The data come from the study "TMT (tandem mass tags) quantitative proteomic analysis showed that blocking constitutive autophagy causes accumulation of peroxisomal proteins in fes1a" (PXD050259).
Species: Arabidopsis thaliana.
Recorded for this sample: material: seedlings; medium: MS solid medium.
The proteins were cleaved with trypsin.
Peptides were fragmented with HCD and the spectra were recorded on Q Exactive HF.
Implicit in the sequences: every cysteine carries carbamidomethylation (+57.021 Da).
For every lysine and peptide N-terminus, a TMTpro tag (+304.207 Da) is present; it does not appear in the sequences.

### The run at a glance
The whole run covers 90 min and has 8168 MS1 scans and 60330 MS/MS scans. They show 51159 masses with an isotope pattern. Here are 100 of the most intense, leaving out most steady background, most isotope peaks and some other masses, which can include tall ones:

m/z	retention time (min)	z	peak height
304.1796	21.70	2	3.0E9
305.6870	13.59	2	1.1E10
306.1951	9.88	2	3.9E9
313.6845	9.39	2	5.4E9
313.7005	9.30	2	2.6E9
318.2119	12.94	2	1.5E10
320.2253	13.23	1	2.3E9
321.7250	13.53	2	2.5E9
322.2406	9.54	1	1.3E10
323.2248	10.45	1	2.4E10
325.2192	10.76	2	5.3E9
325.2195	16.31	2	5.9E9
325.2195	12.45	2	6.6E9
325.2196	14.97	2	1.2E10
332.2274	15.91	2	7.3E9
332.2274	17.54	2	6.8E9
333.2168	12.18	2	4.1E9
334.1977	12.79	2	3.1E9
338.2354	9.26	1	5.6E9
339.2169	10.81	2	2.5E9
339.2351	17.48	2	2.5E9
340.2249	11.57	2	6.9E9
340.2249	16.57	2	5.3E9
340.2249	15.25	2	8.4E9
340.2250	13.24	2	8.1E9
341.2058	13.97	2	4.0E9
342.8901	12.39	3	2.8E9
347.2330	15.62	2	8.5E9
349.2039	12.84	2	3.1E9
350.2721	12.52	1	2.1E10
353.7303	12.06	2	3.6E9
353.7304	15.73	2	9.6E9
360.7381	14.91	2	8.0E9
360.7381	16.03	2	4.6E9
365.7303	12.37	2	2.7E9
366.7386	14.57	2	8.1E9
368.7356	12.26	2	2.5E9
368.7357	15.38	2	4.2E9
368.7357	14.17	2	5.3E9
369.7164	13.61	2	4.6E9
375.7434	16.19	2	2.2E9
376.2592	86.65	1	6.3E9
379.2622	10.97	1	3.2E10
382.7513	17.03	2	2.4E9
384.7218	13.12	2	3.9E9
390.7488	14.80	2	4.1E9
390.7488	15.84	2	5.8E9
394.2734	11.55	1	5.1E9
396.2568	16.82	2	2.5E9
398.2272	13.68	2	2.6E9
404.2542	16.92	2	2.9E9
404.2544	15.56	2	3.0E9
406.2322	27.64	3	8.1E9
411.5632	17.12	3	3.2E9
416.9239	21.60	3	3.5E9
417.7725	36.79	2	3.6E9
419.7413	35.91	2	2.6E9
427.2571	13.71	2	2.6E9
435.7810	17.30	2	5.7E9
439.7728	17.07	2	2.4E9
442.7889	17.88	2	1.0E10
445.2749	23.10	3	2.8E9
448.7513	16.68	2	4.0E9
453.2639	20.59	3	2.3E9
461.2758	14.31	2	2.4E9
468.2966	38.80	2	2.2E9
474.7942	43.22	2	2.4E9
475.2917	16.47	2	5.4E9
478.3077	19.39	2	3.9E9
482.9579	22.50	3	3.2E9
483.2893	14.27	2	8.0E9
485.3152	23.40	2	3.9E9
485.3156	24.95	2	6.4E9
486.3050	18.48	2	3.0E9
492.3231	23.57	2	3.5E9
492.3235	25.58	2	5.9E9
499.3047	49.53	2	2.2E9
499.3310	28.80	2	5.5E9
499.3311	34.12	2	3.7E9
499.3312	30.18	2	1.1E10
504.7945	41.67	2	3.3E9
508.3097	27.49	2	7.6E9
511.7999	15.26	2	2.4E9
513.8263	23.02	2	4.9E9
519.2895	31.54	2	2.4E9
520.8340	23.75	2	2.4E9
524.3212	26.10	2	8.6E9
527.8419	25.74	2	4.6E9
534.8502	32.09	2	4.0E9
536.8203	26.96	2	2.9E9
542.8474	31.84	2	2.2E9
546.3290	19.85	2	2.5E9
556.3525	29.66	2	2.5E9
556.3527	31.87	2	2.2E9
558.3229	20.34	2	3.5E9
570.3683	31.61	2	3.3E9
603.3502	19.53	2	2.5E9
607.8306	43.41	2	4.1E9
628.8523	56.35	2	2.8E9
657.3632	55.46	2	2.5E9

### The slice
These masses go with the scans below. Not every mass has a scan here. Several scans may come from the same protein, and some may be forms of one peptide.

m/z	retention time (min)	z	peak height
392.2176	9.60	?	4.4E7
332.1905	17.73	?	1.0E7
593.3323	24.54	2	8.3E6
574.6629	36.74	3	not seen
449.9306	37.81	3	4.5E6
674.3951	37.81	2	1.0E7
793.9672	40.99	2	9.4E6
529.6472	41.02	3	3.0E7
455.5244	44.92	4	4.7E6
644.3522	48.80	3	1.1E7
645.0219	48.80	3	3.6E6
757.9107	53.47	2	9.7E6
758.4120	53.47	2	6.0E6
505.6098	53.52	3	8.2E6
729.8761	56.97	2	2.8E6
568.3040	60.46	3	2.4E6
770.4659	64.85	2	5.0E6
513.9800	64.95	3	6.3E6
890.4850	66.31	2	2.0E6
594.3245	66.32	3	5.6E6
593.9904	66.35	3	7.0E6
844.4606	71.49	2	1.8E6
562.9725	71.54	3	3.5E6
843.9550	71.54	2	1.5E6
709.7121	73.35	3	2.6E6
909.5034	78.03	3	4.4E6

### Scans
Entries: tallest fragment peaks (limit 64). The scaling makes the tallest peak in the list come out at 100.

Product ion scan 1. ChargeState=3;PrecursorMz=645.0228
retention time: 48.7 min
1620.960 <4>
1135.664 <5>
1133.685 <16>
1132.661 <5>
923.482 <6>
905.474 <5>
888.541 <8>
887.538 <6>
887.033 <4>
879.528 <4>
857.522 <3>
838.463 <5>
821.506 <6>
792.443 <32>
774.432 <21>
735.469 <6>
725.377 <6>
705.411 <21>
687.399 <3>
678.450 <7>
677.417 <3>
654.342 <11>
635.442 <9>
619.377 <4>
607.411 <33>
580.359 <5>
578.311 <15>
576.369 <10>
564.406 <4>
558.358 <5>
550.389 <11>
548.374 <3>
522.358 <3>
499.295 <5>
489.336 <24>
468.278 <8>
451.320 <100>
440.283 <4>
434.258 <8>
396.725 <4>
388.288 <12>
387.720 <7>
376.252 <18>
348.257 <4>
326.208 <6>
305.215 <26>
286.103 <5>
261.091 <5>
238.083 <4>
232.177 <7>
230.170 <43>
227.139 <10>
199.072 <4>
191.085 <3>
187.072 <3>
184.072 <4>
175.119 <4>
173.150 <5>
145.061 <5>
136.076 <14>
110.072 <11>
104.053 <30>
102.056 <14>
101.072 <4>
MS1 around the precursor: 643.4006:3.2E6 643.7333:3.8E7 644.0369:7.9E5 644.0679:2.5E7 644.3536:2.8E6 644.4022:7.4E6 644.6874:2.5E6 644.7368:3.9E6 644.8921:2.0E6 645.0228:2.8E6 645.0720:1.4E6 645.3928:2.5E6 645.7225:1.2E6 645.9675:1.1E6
Rank 1: AISESMEGSGAGVK with an M+2 precursor, 0.99
From: DnaJ protein ERDJ2A (ERDJ2A, Q0WT48)
Peaks accounted for: Imm-E at 102.06; Imm-M at 104.05; internal-GS at 145.06; internal-EG at 187.07; internal-ME at 261.09; intact tag at 305.22; a1 at 348.26; b1 at 376.25; y1 at 451.32; b2 at 489.34; a3 at 548.37; y2 at 550.39; b3-H2O at 558.36; b3 at 576.37; y3 at 607.41; a4 at 677.42; y4 at 678.45; b4-H2O at 687.40; b4 at 705.41; y5 at 735.47; b5-H2O at 774.43; b5 at 792.44; y7 at 879.53; b6-H2O at 905.47; b6 at 923.48

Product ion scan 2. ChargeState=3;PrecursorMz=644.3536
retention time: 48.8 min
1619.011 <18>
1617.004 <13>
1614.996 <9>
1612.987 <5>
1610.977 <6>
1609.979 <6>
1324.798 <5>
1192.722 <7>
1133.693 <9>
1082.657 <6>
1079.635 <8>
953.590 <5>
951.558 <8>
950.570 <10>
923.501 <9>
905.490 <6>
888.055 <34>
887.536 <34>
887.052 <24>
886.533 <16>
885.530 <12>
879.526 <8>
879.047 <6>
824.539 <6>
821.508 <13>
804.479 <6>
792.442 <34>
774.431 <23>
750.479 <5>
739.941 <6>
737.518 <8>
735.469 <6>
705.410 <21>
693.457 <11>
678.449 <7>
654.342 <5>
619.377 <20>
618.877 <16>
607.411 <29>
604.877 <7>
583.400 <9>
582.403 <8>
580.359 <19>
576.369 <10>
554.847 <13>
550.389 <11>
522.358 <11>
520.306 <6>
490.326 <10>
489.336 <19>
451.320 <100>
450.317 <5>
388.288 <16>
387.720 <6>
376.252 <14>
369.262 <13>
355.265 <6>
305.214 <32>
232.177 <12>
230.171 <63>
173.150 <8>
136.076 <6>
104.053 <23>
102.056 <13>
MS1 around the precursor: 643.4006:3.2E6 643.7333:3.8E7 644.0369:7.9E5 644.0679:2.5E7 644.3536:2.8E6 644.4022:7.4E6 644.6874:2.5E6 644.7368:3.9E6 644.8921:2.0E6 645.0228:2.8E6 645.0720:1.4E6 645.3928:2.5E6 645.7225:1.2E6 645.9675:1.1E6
Rank 1: AISESMEGSGAGVK, 0.99
From: DnaJ protein ERDJ2A (ERDJ2A, Q0WT48)
Peaks accounted for: Imm-E at 102.06; Imm-M at 104.05; intact tag at 305.21; b1 at 376.25; y1 at 451.32; b2 at 489.34; y2 at 550.39; b3 at 576.37; y3 at 607.41; y4 at 678.45; b4 at 705.41; y5 at 735.47; b5-H2O at 774.43; b5 at 792.44; y7 at 879.53

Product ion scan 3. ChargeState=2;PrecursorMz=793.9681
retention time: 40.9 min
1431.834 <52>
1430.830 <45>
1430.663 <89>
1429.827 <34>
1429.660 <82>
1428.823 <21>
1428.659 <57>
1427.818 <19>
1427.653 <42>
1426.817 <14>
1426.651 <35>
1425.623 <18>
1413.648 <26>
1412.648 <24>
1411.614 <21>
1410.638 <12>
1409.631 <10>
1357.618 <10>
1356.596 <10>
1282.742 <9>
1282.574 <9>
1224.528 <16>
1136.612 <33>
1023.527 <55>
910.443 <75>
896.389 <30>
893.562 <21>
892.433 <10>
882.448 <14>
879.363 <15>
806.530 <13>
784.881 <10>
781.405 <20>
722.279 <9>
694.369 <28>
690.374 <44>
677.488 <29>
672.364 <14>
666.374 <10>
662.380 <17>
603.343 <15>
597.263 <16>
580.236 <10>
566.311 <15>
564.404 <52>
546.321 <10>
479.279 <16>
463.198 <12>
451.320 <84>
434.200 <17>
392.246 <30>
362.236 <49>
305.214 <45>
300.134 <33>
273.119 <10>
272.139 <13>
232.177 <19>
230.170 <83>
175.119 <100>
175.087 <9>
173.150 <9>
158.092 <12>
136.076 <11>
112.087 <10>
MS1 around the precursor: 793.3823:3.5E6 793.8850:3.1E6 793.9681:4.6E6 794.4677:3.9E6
Rank 1: SSSQSEILK, 0.99
From: Aspartate carbamoyltransferase, chloroplastic (PYRB, P49077)
Peaks accounted for: intact tag at 305.21; b1 at 392.25; y1 at 451.32; b2 at 479.28; y7-NH3^2 at 546.32; y2 at 564.40; b3 at 566.31; a4 at 666.37; y3 at 677.49; b4 at 694.37; b5 at 781.41; y4 at 806.53; a6 at 882.45; b6-H2O at 892.43; y5 at 893.56; b6 at 910.44; b7 at 1023.53; b8 at 1136.61

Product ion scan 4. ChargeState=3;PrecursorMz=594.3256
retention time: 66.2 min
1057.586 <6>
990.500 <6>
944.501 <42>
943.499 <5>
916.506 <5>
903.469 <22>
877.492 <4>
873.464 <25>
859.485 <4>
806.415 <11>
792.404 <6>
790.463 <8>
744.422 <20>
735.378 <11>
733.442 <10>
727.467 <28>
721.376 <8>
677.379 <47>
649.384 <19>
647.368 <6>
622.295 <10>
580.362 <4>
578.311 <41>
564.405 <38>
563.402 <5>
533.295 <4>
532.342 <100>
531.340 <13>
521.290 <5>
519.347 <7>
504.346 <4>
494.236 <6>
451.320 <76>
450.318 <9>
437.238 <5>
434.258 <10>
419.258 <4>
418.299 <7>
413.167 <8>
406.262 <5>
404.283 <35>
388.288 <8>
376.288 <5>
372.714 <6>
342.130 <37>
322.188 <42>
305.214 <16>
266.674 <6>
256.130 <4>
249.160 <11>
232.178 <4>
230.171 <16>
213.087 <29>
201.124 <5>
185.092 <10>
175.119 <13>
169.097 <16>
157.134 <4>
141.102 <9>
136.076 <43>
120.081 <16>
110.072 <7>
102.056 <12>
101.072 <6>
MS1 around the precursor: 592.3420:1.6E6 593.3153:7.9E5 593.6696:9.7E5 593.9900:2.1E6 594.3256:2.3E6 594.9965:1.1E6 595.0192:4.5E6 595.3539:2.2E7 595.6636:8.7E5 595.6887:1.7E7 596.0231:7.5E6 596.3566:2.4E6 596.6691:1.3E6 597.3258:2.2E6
Rank 1: ESGVLSPALQGDFR with an M+1 precursor, 0.99
From: DnaJ protein ERDJ2A (ERDJ2A, Q0WT48)
Peaks accounted for: Imm-Q at 101.07; Imm-E at 102.06; Imm-F at 120.08; y1 at 175.12; internal-SPA at 256.13; intact tag at 305.21; y2 at 322.19; a1 at 406.26; b1 at 434.26; y4 at 494.24; b2 at 521.29; b3 at 578.31; y5 at 622.30; a4 at 649.38; b4 at 677.38; y6 at 735.38; b5 at 790.46; y7 at 806.42; b6-H2O at 859.49; b6 at 877.49; y8 at 903.47; y9 at 990.50

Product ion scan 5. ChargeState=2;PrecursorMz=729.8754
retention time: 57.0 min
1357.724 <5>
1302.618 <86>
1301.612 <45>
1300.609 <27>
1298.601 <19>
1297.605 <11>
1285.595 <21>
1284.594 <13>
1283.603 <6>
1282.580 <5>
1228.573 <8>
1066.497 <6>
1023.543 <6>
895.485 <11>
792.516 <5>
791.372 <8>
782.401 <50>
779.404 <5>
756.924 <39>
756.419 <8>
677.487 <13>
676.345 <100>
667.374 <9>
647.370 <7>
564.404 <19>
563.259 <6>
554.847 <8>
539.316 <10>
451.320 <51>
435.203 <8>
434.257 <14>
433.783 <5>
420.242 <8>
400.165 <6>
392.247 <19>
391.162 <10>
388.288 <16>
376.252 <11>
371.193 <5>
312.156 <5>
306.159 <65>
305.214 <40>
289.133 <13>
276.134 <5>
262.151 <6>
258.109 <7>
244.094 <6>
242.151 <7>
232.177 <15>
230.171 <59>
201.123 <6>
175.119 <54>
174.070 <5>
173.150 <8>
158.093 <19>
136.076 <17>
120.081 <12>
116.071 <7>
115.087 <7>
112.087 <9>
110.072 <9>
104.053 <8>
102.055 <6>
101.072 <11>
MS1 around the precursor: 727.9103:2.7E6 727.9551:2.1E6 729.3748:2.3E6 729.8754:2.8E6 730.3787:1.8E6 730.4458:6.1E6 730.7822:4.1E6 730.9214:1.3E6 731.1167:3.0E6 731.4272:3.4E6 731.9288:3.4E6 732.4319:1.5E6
Rank 1: SFQDLQEMR with an M+1 precursor, 0.99
From: DnaJ protein ERDJ2A (ERDJ2A, Q0WT48)
Peaks accounted for: Imm-Q at 101.07; Imm-E at 102.06; Imm-M at 104.05; Imm-R-NH3 at 112.09; Imm-F at 120.08; y1-NH3 at 158.09; y1 at 175.12; y2-NH3 at 289.13; intact tag at 305.21; y2 at 306.16; internal-LQE at 371.19; internal-FQD at 391.16; b1 at 392.25; y3 at 435.20; b2 at 539.32; y4 at 563.26; b3 at 667.37; y5 at 676.35; b4 at 782.40; y6 at 791.37; b5 at 895.49; b6 at 1023.54; y8 at 1066.50

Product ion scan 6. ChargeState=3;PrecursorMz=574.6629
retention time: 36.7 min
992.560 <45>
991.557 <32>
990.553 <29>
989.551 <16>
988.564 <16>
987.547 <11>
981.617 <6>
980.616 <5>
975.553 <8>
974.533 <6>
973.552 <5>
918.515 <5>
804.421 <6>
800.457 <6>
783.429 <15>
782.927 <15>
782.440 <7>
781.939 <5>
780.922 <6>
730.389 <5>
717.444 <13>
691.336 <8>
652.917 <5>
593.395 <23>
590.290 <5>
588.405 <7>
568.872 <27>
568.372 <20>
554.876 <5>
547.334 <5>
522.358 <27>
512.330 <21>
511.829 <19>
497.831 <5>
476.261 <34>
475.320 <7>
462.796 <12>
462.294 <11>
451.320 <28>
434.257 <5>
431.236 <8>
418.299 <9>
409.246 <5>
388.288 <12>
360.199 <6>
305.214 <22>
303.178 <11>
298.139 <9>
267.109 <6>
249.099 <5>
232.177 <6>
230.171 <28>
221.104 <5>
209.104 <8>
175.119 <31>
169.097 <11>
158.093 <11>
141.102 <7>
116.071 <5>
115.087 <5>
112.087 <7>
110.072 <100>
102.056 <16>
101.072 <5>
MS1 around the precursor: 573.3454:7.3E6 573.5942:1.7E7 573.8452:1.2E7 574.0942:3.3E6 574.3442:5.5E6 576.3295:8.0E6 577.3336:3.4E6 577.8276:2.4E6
Rank 1: RLGGEVLTTENAR with an M+2 precursor, 0.90
From: Aspartate carbamoyltransferase, chloroplastic (PYRB, P49077)
Peaks accounted for: Imm-E at 102.06; Imm-R-NH3 at 112.09; y1-NH3 at 158.09; y1 at 175.12; intact tag at 305.21; y3 at 360.20; b5^2 at 409.25; y5 at 590.29; y6 at 691.34; b5-NH3 at 800.46; y7 at 804.42

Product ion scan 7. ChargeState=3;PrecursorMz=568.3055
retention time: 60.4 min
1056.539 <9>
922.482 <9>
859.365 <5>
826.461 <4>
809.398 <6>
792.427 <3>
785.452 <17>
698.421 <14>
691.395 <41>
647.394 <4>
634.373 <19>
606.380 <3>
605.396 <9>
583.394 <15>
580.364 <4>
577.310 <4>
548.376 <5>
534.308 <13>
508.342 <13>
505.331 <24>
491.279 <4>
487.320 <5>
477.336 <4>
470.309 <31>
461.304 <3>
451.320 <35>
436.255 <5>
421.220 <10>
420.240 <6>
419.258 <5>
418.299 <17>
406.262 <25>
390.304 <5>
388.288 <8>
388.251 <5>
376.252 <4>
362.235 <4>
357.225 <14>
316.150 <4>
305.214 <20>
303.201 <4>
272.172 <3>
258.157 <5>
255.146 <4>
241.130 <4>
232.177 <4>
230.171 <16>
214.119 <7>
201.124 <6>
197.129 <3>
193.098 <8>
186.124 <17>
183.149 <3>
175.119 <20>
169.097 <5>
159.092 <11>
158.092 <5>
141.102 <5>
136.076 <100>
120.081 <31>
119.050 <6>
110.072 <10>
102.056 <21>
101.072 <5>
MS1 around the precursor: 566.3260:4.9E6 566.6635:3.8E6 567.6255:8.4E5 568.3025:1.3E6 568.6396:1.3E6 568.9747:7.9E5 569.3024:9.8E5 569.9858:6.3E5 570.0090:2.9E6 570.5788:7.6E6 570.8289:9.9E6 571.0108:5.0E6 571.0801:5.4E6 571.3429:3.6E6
Rank 1: TVEGYSDIIVM[Oxidation]R, 0.99
From: Aspartate carbamoyltransferase, chloroplastic (PYRB, P49077)
Peaks accounted for: Imm-E at 102.06; Imm-Y at 136.08; y1-NH3 at 158.09; y1 at 175.12; y2-CH4SO at 258.16; intact tag at 305.21; internal-SDI at 316.15; y3-CH4SO at 357.23; b1 at 406.26; y3 at 421.22; y4-CH4SO at 470.31; a2 at 477.34; b2-H2O at 487.32; b2 at 505.33; y4 at 534.31; y5-CH4SO at 583.39; a3 at 606.38; b3 at 634.37; y5 at 647.39; b4 at 691.40; y6-CH4SO at 698.42; y7-CH4SO at 785.45

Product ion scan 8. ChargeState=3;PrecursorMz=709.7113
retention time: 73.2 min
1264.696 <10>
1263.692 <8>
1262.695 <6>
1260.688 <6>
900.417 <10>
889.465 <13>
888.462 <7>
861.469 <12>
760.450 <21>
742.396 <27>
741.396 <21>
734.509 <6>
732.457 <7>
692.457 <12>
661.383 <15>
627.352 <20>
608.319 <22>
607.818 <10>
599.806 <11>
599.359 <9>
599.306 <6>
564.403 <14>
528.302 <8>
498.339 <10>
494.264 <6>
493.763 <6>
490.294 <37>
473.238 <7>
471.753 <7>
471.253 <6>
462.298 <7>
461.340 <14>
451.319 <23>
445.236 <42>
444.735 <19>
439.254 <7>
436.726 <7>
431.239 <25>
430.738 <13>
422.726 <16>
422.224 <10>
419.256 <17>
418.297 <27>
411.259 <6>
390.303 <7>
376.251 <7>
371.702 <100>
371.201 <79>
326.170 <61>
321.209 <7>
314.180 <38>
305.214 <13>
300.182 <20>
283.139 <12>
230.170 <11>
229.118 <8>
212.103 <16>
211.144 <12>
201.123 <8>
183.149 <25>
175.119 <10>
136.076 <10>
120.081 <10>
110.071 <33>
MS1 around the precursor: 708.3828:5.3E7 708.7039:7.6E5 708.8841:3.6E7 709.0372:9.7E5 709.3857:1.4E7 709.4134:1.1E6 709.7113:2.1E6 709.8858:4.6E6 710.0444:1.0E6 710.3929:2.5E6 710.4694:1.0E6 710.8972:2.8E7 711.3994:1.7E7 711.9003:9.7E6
Rank 1: LQDVHCPVNRNNLSR with an M+1 precursor, 0.20; ALN[Deamidated]GVPNAALAEYYAQR with an M+1 precursor, 0.10
Peaks accounted for under the best match: Imm-H at 110.07; y1 at 175.12; intact tag at 305.21; y6-NH3^2 at 371.70; a1 at 390.30; b1 at 418.30; b3 at 661.38; a4 at 732.46; y6-NH3 at 742.40; b4 at 760.45

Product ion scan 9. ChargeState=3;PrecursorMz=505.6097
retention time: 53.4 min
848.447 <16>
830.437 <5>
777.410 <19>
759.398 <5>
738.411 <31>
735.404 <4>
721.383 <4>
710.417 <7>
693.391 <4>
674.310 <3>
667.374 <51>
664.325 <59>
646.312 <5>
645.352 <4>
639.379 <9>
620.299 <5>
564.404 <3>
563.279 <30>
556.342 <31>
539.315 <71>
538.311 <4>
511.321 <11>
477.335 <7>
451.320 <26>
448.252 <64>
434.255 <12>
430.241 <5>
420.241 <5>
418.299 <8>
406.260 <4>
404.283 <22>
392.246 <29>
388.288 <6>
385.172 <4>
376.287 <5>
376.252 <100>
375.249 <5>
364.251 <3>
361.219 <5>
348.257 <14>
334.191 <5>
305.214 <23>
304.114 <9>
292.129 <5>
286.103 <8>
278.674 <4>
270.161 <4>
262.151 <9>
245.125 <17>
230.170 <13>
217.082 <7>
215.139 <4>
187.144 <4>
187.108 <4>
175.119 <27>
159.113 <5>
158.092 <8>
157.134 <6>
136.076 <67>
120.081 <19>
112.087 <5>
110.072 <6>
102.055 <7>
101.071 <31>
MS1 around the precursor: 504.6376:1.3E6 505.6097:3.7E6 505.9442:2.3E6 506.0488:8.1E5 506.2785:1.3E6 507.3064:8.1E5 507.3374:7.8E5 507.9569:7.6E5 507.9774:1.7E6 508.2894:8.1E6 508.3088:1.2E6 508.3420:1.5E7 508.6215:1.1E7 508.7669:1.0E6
Rank 1: AYQALTDSVSR, 0.99
From: DnaJ protein ERDJ2A (ERDJ2A, Q0WT48)
Peaks accounted for: Imm-Q at 101.07; Imm-R-NH3 at 112.09; Imm-Y at 136.08; y1-NH3 at 158.09; internal-SV-CO at 159.11; y1 at 175.12; internal-SV at 187.11; internal-LT-CO at 187.14; internal-LT at 215.14; internal-TD at 217.08; y2-NH3 at 245.13; y2 at 262.15; internal-TDS-H2O at 286.10; internal-YQ at 292.13; internal-TDS at 304.11; intact tag at 305.21; a1 at 348.26; y3 at 361.22; b1 at 376.25; y4-H2O at 430.24; y4 at 448.25; a2 at 511.32; b2 at 539.32; y5 at 563.28; a3 at 639.38; y6-H2O at 646.31; y6 at 664.33; b3 at 667.37; a4 at 710.42; b4-NH3 at 721.38; b4 at 738.41; y7-H2O at 759.40; y7 at 777.41; y8-H2O at 830.44; y8 at 848.45

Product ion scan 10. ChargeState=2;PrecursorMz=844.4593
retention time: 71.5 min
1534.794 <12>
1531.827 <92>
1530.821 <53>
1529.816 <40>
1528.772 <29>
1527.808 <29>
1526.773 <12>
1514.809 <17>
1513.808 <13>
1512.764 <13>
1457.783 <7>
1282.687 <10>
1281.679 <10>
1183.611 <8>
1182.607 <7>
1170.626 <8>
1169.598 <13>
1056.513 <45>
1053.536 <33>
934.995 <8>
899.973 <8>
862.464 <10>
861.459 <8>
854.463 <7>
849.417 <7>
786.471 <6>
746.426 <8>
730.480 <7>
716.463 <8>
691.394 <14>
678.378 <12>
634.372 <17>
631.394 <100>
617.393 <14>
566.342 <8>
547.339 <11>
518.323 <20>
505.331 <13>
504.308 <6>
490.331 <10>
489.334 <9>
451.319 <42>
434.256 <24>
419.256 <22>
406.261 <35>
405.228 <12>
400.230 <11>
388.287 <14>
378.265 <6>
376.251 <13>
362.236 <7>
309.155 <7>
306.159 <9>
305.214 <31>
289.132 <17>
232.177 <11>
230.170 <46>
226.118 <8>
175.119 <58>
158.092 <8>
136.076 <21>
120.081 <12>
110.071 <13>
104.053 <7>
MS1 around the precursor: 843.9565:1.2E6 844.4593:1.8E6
Rank 1: TVEGYSDIIVMR with an M+1 precursor, 0.99
From: Aspartate carbamoyltransferase, chloroplastic (PYRB, P49077)
Peaks accounted for: Imm-M at 104.05; Imm-Y at 136.08; y1-NH3 at 158.09; y1 at 175.12; y2-NH3 at 289.13; intact tag at 305.21; y2 at 306.16; a1 at 378.27; y3 at 405.23; b1 at 406.26; b2 at 505.33; y5 at 631.39; b3 at 634.37; b4 at 691.39; y6 at 746.43; b5 at 854.46; y9 at 1053.54; b7 at 1056.51; b8 at 1169.60; b9 at 1282.69

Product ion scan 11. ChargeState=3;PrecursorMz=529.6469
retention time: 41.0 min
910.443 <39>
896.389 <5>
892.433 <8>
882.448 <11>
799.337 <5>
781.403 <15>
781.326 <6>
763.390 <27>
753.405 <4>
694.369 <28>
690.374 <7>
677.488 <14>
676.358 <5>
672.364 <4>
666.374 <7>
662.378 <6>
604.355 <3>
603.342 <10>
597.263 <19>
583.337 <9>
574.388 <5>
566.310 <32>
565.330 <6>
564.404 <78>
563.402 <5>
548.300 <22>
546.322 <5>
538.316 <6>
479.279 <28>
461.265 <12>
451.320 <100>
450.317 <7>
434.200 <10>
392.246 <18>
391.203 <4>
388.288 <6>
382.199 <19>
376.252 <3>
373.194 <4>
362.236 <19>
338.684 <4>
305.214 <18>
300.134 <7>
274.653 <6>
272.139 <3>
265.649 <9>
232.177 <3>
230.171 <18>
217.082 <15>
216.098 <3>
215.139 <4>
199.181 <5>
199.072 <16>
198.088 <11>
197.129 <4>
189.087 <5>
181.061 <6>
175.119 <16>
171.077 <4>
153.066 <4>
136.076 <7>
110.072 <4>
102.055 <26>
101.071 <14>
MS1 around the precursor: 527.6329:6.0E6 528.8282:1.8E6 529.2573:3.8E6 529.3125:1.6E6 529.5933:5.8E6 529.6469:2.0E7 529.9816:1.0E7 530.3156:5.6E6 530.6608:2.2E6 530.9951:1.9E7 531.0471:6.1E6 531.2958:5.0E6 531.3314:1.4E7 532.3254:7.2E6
Same neutral mass as scan 3, at another charge and at about the same time. The peaks in common include that scan's b2, b3, b4, b5, b6, y1, y2 and y3.
Rank 1: SSSQSEILK, 0.99
From: Aspartate carbamoyltransferase, chloroplastic (PYRB, P49077)
Peaks accounted for: Imm-Q at 101.07; Imm-E at 102.06; internal-SE-CO at 189.09; internal-SQ-H2O at 198.09; internal-SE-H2O at 199.07; internal-SQ at 216.10; internal-SE at 217.08; intact tag at 305.21; b1 at 392.25; y1 at 451.32; b2-H2O at 461.27; b2 at 479.28; a3 at 538.32; y7-NH3^2 at 546.32; b3-H2O at 548.30; y2 at 564.40; b3 at 566.31; a4 at 666.37; b4-H2O at 676.36; y3 at 677.49; b4 at 694.37; a5 at 753.41; b5-H2O at 763.39; b5 at 781.40; a6 at 882.45; b6-H2O at 892.43; b6 at 910.44

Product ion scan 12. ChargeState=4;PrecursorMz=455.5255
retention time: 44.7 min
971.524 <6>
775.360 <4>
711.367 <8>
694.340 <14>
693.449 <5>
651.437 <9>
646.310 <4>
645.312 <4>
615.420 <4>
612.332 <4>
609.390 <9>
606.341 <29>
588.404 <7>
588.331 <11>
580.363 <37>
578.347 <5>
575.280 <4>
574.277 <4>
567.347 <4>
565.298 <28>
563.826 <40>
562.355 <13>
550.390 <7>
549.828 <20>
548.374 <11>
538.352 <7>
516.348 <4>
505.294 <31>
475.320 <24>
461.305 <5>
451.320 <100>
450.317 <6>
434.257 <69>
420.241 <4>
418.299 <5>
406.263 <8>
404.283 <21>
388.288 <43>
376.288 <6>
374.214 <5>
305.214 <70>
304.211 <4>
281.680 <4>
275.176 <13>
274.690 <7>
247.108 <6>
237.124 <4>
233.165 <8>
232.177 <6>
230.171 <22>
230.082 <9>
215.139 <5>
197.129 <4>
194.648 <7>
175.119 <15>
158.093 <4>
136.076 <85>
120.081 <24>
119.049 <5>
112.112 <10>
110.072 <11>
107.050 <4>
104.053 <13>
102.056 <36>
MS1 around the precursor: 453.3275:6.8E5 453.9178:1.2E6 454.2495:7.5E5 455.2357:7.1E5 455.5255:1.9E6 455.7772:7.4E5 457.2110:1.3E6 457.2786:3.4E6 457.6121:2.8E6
Rank 1: EMEKIEK, 0.95
From: Aspartate carbamoyltransferase, chloroplastic (PYRB, P49077)
Peaks accounted for: Imm-E at 102.06; Imm-M at 104.05; y2-H2O^2 at 281.68; intact tag at 305.21; a1 at 406.26; b1 at 434.26; y1 at 451.32; y2-H2O at 562.36; b4^2 at 563.83; b2 at 565.30; y2 at 580.36; y3 at 693.45; b3 at 694.34

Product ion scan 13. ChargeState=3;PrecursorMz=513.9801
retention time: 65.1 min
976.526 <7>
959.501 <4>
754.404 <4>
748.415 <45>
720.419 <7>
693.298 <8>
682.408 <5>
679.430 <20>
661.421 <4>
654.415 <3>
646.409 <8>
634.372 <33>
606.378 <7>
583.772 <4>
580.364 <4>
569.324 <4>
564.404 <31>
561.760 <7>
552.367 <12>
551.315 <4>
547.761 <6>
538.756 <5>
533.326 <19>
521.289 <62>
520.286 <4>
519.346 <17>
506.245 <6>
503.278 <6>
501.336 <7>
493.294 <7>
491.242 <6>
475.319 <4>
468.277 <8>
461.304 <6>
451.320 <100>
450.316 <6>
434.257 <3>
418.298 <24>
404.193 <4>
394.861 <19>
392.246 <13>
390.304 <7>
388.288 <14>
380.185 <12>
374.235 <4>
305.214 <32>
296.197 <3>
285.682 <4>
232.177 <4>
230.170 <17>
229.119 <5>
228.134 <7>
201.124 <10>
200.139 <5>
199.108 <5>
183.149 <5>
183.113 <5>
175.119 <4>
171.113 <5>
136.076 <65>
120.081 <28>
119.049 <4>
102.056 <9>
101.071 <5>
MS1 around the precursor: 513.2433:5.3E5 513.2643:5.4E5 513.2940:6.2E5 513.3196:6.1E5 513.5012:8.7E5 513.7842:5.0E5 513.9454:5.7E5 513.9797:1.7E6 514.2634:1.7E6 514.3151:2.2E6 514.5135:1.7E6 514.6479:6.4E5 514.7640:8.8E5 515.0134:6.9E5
Rank 1: SELNLDLK, 0.99
From: DnaJ protein ERDJ2A (ERDJ2A, Q0WT48)
Peaks accounted for: Imm-E at 102.06; internal-LN-CO at 200.14; internal-LD-CO at 201.12; internal-LN at 228.13; internal-LD at 229.12; intact tag at 305.21; b1 at 392.25; y1 at 451.32; a2 at 493.29; b2-H2O at 503.28; b2 at 521.29; y2 at 564.40; a3 at 606.38; b3 at 634.37; y3-H2O at 661.42; y3 at 679.43; a4 at 720.42; b4 at 748.42; b6-NH3 at 959.50; b6 at 976.53

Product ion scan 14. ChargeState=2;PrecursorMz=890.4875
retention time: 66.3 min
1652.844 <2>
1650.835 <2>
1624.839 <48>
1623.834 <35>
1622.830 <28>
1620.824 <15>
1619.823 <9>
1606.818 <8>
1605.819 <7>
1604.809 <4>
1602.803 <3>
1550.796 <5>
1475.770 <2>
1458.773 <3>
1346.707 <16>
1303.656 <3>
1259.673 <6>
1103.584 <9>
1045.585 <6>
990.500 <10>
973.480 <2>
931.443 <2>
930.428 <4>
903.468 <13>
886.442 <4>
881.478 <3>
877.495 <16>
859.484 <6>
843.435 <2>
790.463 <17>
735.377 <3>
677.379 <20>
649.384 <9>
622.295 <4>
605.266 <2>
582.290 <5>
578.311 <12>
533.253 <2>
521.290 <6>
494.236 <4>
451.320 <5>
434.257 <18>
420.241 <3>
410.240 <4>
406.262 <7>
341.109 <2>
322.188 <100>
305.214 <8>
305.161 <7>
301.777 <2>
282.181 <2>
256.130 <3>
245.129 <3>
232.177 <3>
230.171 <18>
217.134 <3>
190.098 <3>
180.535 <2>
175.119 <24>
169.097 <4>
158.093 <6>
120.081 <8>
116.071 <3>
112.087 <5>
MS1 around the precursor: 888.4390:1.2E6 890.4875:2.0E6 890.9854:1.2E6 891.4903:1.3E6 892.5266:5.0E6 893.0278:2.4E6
Rank 1: ESGVLSPALQGDFR, 0.90
From: DnaJ protein ERDJ2A (ERDJ2A, Q0WT48)
Peaks accounted for: Imm-R-NH3 at 112.09; Imm-F at 120.08; y1-NH3 at 158.09; internal-PA at 169.10; y1 at 175.12; internal-SPA at 256.13; internal-PAL at 282.18; y2-NH3 at 305.16; intact tag at 305.21; y2 at 322.19; a1 at 406.26; internal-PALQ at 410.24; b1 at 434.26; y4 at 494.24; b2 at 521.29; b3 at 578.31; internal-PALQGD at 582.29; y5-NH3 at 605.27; y5 at 622.30; a4 at 649.38; b4 at 677.38; y6 at 735.38; b5 at 790.46; b6-H2O at 859.48; b6 at 877.50; precursor-H2O^2 at 881.48; y8-NH3 at 886.44; y8 at 903.47; y9-NH3 at 973.48; y9 at 990.50; b8 at 1045.59; y10 at 1103.58; y12 at 1259.67; y13 at 1346.71; b12 at 1458.77

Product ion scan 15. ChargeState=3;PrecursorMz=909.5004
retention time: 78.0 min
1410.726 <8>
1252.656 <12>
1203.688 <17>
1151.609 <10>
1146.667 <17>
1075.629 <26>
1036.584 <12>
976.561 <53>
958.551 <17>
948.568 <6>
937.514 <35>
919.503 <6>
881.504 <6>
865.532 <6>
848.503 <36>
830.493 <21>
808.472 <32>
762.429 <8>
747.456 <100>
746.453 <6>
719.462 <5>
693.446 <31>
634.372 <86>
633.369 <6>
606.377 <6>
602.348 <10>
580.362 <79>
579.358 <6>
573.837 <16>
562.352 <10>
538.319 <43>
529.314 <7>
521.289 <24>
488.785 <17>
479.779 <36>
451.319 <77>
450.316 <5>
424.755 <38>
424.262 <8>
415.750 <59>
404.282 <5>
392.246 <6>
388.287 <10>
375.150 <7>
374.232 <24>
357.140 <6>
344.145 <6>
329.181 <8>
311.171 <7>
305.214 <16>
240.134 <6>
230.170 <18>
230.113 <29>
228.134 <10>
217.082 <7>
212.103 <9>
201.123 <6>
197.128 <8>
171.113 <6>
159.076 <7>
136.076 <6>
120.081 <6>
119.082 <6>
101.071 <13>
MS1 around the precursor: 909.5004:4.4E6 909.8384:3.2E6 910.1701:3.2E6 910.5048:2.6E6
Rank 1: SELLTQVAGLSATDVEDIEK, 0.99
From: DnaJ protein ERDJ2A (ERDJ2A, Q0WT48)
Peaks accounted for: Imm-Q at 101.07; internal-SA at 159.08; internal-VA at 171.11; internal-LS at 201.12; internal-TQ-H2O at 212.10; internal-TD at 217.08; internal-QV at 228.13; internal-TQ at 230.11; intact tag at 305.21; internal-TQV-H2O at 311.17; internal-TQV at 329.18; internal-DVE at 344.15; internal-SATD at 375.15; b1 at 392.25; y1 at 451.32; b2 at 521.29; y2-H2O at 562.35; y2 at 580.36; a3 at 606.38; b3 at 634.37; y3 at 693.45; a4 at 719.46; b4 at 747.46; y4 at 808.47; b5-H2O at 830.49; b5 at 848.50; y5-H2O at 919.50; y5 at 937.51; a6 at 948.57; b6-H2O at 958.55; b6 at 976.56; y6 at 1036.58; b7 at 1075.63; b8 at 1146.67; y7 at 1151.61; b9 at 1203.69; y8 at 1252.66; y10 at 1410.73

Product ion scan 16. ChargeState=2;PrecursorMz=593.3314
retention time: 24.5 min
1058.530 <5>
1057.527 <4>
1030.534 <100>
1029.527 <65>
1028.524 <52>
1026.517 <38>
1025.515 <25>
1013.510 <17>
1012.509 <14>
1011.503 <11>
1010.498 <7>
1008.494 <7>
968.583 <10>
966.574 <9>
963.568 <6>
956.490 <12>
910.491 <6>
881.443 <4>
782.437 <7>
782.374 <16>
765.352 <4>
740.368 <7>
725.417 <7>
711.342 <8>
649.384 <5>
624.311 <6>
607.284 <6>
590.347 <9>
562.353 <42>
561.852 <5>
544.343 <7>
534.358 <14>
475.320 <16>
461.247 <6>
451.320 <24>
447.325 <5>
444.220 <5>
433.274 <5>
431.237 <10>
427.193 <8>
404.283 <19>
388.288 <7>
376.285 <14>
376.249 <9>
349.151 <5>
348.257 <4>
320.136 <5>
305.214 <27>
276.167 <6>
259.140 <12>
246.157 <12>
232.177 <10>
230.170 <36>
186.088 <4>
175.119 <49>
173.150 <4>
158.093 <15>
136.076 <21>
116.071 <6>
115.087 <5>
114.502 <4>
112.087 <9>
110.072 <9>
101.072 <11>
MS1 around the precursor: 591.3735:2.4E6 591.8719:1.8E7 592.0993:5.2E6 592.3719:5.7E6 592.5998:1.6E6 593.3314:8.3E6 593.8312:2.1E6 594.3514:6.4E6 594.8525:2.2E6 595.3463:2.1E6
Rank 1: VASYGQTR, 0.95
From: hypothetical protein (AT9943_LOCUS21098, A0A7G2FD39)
Peaks accounted for: Imm-Q at 101.07; Imm-R-NH3 at 112.09; Imm-Y at 136.08; y1-NH3 at 158.09; y1 at 175.12; y2-NH3 at 259.14; y2 at 276.17; intact tag at 305.21; internal-YGQ at 349.15; a1 at 376.29; b1 at 404.28; y4-NH3 at 444.22; a2 at 447.33; y4 at 461.25; b2 at 475.32; a3 at 534.36; b3-H2O at 544.34; b3 at 562.35; y5-NH3 at 607.28; y5 at 624.31; y6 at 711.34; b4 at 725.42; y7-NH3 at 765.35; y7 at 782.37; b5 at 782.44; b6 at 910.49

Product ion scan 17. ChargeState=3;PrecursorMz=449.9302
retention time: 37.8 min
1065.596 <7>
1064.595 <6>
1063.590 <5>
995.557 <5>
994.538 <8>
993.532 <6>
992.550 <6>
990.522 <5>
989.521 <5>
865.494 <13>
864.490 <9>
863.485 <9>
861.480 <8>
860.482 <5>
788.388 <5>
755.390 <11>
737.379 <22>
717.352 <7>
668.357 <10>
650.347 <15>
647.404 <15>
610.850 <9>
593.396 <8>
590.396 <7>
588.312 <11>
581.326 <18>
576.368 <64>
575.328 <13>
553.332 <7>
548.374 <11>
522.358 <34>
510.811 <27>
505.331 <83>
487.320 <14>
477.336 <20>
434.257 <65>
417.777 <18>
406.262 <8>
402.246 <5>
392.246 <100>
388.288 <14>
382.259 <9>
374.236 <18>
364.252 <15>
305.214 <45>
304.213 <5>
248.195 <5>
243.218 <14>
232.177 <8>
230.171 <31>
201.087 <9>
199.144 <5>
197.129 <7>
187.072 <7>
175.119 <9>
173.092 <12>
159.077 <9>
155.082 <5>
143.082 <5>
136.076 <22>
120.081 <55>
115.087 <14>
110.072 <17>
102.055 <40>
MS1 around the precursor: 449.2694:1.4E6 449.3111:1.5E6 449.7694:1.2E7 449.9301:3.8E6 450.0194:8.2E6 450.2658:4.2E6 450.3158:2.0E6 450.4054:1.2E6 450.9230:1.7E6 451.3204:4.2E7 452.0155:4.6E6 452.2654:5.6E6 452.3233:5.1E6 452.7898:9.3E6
Rank 1: EFSSAAK, 0.95
From: Aspartate carbamoyltransferase, chloroplastic (PYRB, P49077)
Peaks accounted for: Imm-E at 102.06; Imm-F at 120.08; intact tag at 305.21; a1 at 406.26; b1 at 434.26; y2-NH3 at 505.33; y2 at 522.36; a2 at 553.33; y3-NH3 at 576.37; b2 at 581.33; y3 at 593.40; b3-H2O at 650.35; b3 at 668.36; b4-H2O at 737.38; b4 at 755.39

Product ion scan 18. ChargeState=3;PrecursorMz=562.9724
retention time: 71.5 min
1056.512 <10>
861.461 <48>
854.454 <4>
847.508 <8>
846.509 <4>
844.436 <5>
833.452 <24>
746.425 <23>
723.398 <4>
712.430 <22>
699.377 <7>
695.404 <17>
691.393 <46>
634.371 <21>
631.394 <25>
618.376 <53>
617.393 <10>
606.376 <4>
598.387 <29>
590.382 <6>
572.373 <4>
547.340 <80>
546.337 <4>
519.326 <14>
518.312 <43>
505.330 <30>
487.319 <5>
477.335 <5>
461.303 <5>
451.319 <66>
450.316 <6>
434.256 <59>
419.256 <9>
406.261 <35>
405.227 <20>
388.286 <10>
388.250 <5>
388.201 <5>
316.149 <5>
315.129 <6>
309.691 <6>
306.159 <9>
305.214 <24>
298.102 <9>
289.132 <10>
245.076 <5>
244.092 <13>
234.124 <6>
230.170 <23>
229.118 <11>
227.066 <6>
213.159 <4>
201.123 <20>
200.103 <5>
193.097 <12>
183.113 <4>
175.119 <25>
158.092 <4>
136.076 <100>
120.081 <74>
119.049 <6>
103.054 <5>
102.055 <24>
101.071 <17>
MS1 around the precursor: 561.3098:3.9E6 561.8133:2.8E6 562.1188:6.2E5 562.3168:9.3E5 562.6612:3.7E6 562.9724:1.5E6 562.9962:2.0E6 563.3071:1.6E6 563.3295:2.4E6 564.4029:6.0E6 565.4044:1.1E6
Relative to scan 7, this peptide measures about 16.00 Da lighter. The peaks in common include scan 7's b1, b2, b3, b4 and y1. Moved by the same mass: scan 7's y3 to 405.23, y4 to 518.31, y5 to 631.39.
Rank 1: TVEGYSDIIVMR, 0.99
From: Aspartate carbamoyltransferase, chloroplastic (PYRB, P49077)
Peaks accounted for: Imm-E at 102.06; Imm-Y at 136.08; y1-NH3 at 158.09; y1 at 175.12; y2-NH3 at 289.13; intact tag at 305.21; y2 at 306.16; internal-SDI at 316.15; y3-NH3 at 388.20; y3 at 405.23; b1 at 406.26; a2 at 477.34; b2-H2O at 487.32; b2 at 505.33; y4 at 518.31; a3 at 606.38; y5 at 631.39; b3 at 634.37; b4 at 691.39; y6 at 746.43; y7 at 833.45; b5 at 854.45; b7 at 1056.51

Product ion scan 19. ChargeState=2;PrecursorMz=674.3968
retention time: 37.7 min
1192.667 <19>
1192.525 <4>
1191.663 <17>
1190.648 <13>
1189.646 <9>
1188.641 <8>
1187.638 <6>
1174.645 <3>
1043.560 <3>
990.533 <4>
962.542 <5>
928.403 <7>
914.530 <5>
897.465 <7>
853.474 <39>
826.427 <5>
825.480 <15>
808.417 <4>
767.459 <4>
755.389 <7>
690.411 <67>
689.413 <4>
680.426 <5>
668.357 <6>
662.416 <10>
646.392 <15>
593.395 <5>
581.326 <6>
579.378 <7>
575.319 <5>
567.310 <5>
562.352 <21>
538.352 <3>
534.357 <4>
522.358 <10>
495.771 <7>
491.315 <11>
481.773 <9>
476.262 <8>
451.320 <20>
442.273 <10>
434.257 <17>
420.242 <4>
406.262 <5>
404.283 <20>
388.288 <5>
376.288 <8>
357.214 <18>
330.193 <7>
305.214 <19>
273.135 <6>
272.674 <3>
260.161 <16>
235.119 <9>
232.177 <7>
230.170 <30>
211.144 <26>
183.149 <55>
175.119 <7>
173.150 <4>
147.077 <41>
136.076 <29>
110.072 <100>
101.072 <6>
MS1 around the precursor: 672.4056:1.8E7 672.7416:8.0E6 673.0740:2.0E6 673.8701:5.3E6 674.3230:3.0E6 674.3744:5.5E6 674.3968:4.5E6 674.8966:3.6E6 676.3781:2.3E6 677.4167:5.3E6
Same neutral mass as scan 17, at another charge and at about the same time. Recurring here: scan 17's b1, b2, b3, b4, y2 and y3.
Rank 1: EFSSAAK, 0.90
From: Aspartate carbamoyltransferase, chloroplastic (PYRB, P49077)
Peaks accounted for: intact tag at 305.21; a1 at 406.26; b1 at 434.26; y1 at 451.32; y2 at 522.36; b2 at 581.33; y3 at 593.40; y4-H2O at 662.42; b3 at 668.36; y4 at 680.43; b4 at 755.39; y5 at 767.46; b5-H2O at 808.42; b5 at 826.43; b6 at 897.47; y6 at 914.53

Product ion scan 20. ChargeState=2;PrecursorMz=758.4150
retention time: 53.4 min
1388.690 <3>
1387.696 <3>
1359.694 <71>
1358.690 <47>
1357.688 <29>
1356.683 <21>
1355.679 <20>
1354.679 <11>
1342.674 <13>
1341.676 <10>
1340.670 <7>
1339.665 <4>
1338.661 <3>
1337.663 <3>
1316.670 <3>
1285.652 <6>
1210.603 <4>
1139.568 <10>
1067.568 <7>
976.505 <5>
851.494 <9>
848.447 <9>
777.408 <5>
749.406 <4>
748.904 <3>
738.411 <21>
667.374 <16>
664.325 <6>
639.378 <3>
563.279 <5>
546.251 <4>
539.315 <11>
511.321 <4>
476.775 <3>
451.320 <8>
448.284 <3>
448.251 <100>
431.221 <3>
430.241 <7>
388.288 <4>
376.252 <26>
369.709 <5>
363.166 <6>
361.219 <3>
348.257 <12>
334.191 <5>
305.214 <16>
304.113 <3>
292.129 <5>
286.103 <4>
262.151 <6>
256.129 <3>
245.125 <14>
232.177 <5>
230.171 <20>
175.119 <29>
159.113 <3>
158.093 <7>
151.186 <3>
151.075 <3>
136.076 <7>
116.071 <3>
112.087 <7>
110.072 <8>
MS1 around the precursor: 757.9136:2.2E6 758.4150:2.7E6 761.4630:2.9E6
Rank 1: AYQALTDSVSR with an M+1 precursor, 0.99
From: DnaJ protein ERDJ2A (ERDJ2A, Q0WT48)
Peaks accounted for: Imm-R-NH3 at 112.09; Imm-Y at 136.08; y1-NH3 at 158.09; y1 at 175.12; y2-NH3 at 245.13; y2 at 262.15; internal-TDS-H2O at 286.10; internal-YQ at 292.13; internal-TDS at 304.11; intact tag at 305.21; a1 at 348.26; y3 at 361.22; internal-YQA at 363.17; b1 at 376.25; y4-H2O at 430.24; y4-NH3 at 431.22; y4 at 448.25; a2 at 511.32; b2 at 539.32; y5-NH3 at 546.25; y5 at 563.28; a3 at 639.38; y6 at 664.33; b3 at 667.37; b4 at 738.41; precursor-H2O^2 at 748.90; precursor-H2O^2 iso1 at 749.41; y7 at 777.41; y8 at 848.45; b5 at 851.49; y9 at 976.51; b7 at 1067.57; y10 at 1139.57

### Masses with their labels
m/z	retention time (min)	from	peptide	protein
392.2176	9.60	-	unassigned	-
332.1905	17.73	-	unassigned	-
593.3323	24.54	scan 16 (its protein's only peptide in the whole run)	VASYGQTR	hypothetical protein (A0A7G2FD39) (rests on one peptide)
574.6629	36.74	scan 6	RLGGEVLTTENAR with an M+2 precursor	PYRB
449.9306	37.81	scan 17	EFSSAAK	PYRB
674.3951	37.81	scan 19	EFSSAAK	PYRB
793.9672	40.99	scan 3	SSSQSEILK	PYRB
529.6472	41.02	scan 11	SSSQSEILK	PYRB
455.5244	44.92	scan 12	EMEKIEK	PYRB
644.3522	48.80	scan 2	AISESMEGSGAGVK	ERDJ2A
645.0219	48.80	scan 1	AISESMEGSGAGVK with an M+2 precursor	ERDJ2A
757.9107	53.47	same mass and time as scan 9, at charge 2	AYQALTDSVSR	ERDJ2A
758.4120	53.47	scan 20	AYQALTDSVSR with an M+1 precursor	ERDJ2A
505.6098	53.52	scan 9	AYQALTDSVSR	ERDJ2A
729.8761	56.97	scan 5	SFQDLQEMR with an M+1 precursor	ERDJ2A
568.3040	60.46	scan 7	TVEGYSDIIVM[Oxidation]R	PYRB
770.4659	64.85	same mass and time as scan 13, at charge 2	SELNLDLK	ERDJ2A
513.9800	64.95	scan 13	SELNLDLK	ERDJ2A
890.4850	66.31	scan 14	ESGVLSPALQGDFR	ERDJ2A
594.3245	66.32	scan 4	ESGVLSPALQGDFR with an M+1 precursor	ERDJ2A
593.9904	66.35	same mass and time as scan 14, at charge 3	ESGVLSPALQGDFR	ERDJ2A
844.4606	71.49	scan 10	TVEGYSDIIVMR with an M+1 precursor	PYRB
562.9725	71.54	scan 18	TVEGYSDIIVMR	PYRB
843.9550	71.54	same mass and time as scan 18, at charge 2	TVEGYSDIIVMR	PYRB
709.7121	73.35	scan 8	LQDVHCPVNRNNLSR with an M+1 precursor (only a guess)	-
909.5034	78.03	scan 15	SELLTQVAGLSATDVEDIEK	ERDJ2A

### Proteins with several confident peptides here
- Scans 1, 2, 4, 5, 9, 13, 14, 15 and 20: 6 peptides of DnaJ protein ERDJ2A (ERDJ2A, Q0WT48). These scans cover residues 147-157, 277-284, 314-327, 412-420, 425-444 and 537-550 of its 687 residues.
- Scans 3, 6, 7, 10, 11, 12, 17, 18 and 19: 5 peptides of Aspartate carbamoyltransferase, chloroplastic (PYRB, P49077). These scans cover residues 107-122, 147-166 and 176-187 of its 390 residues.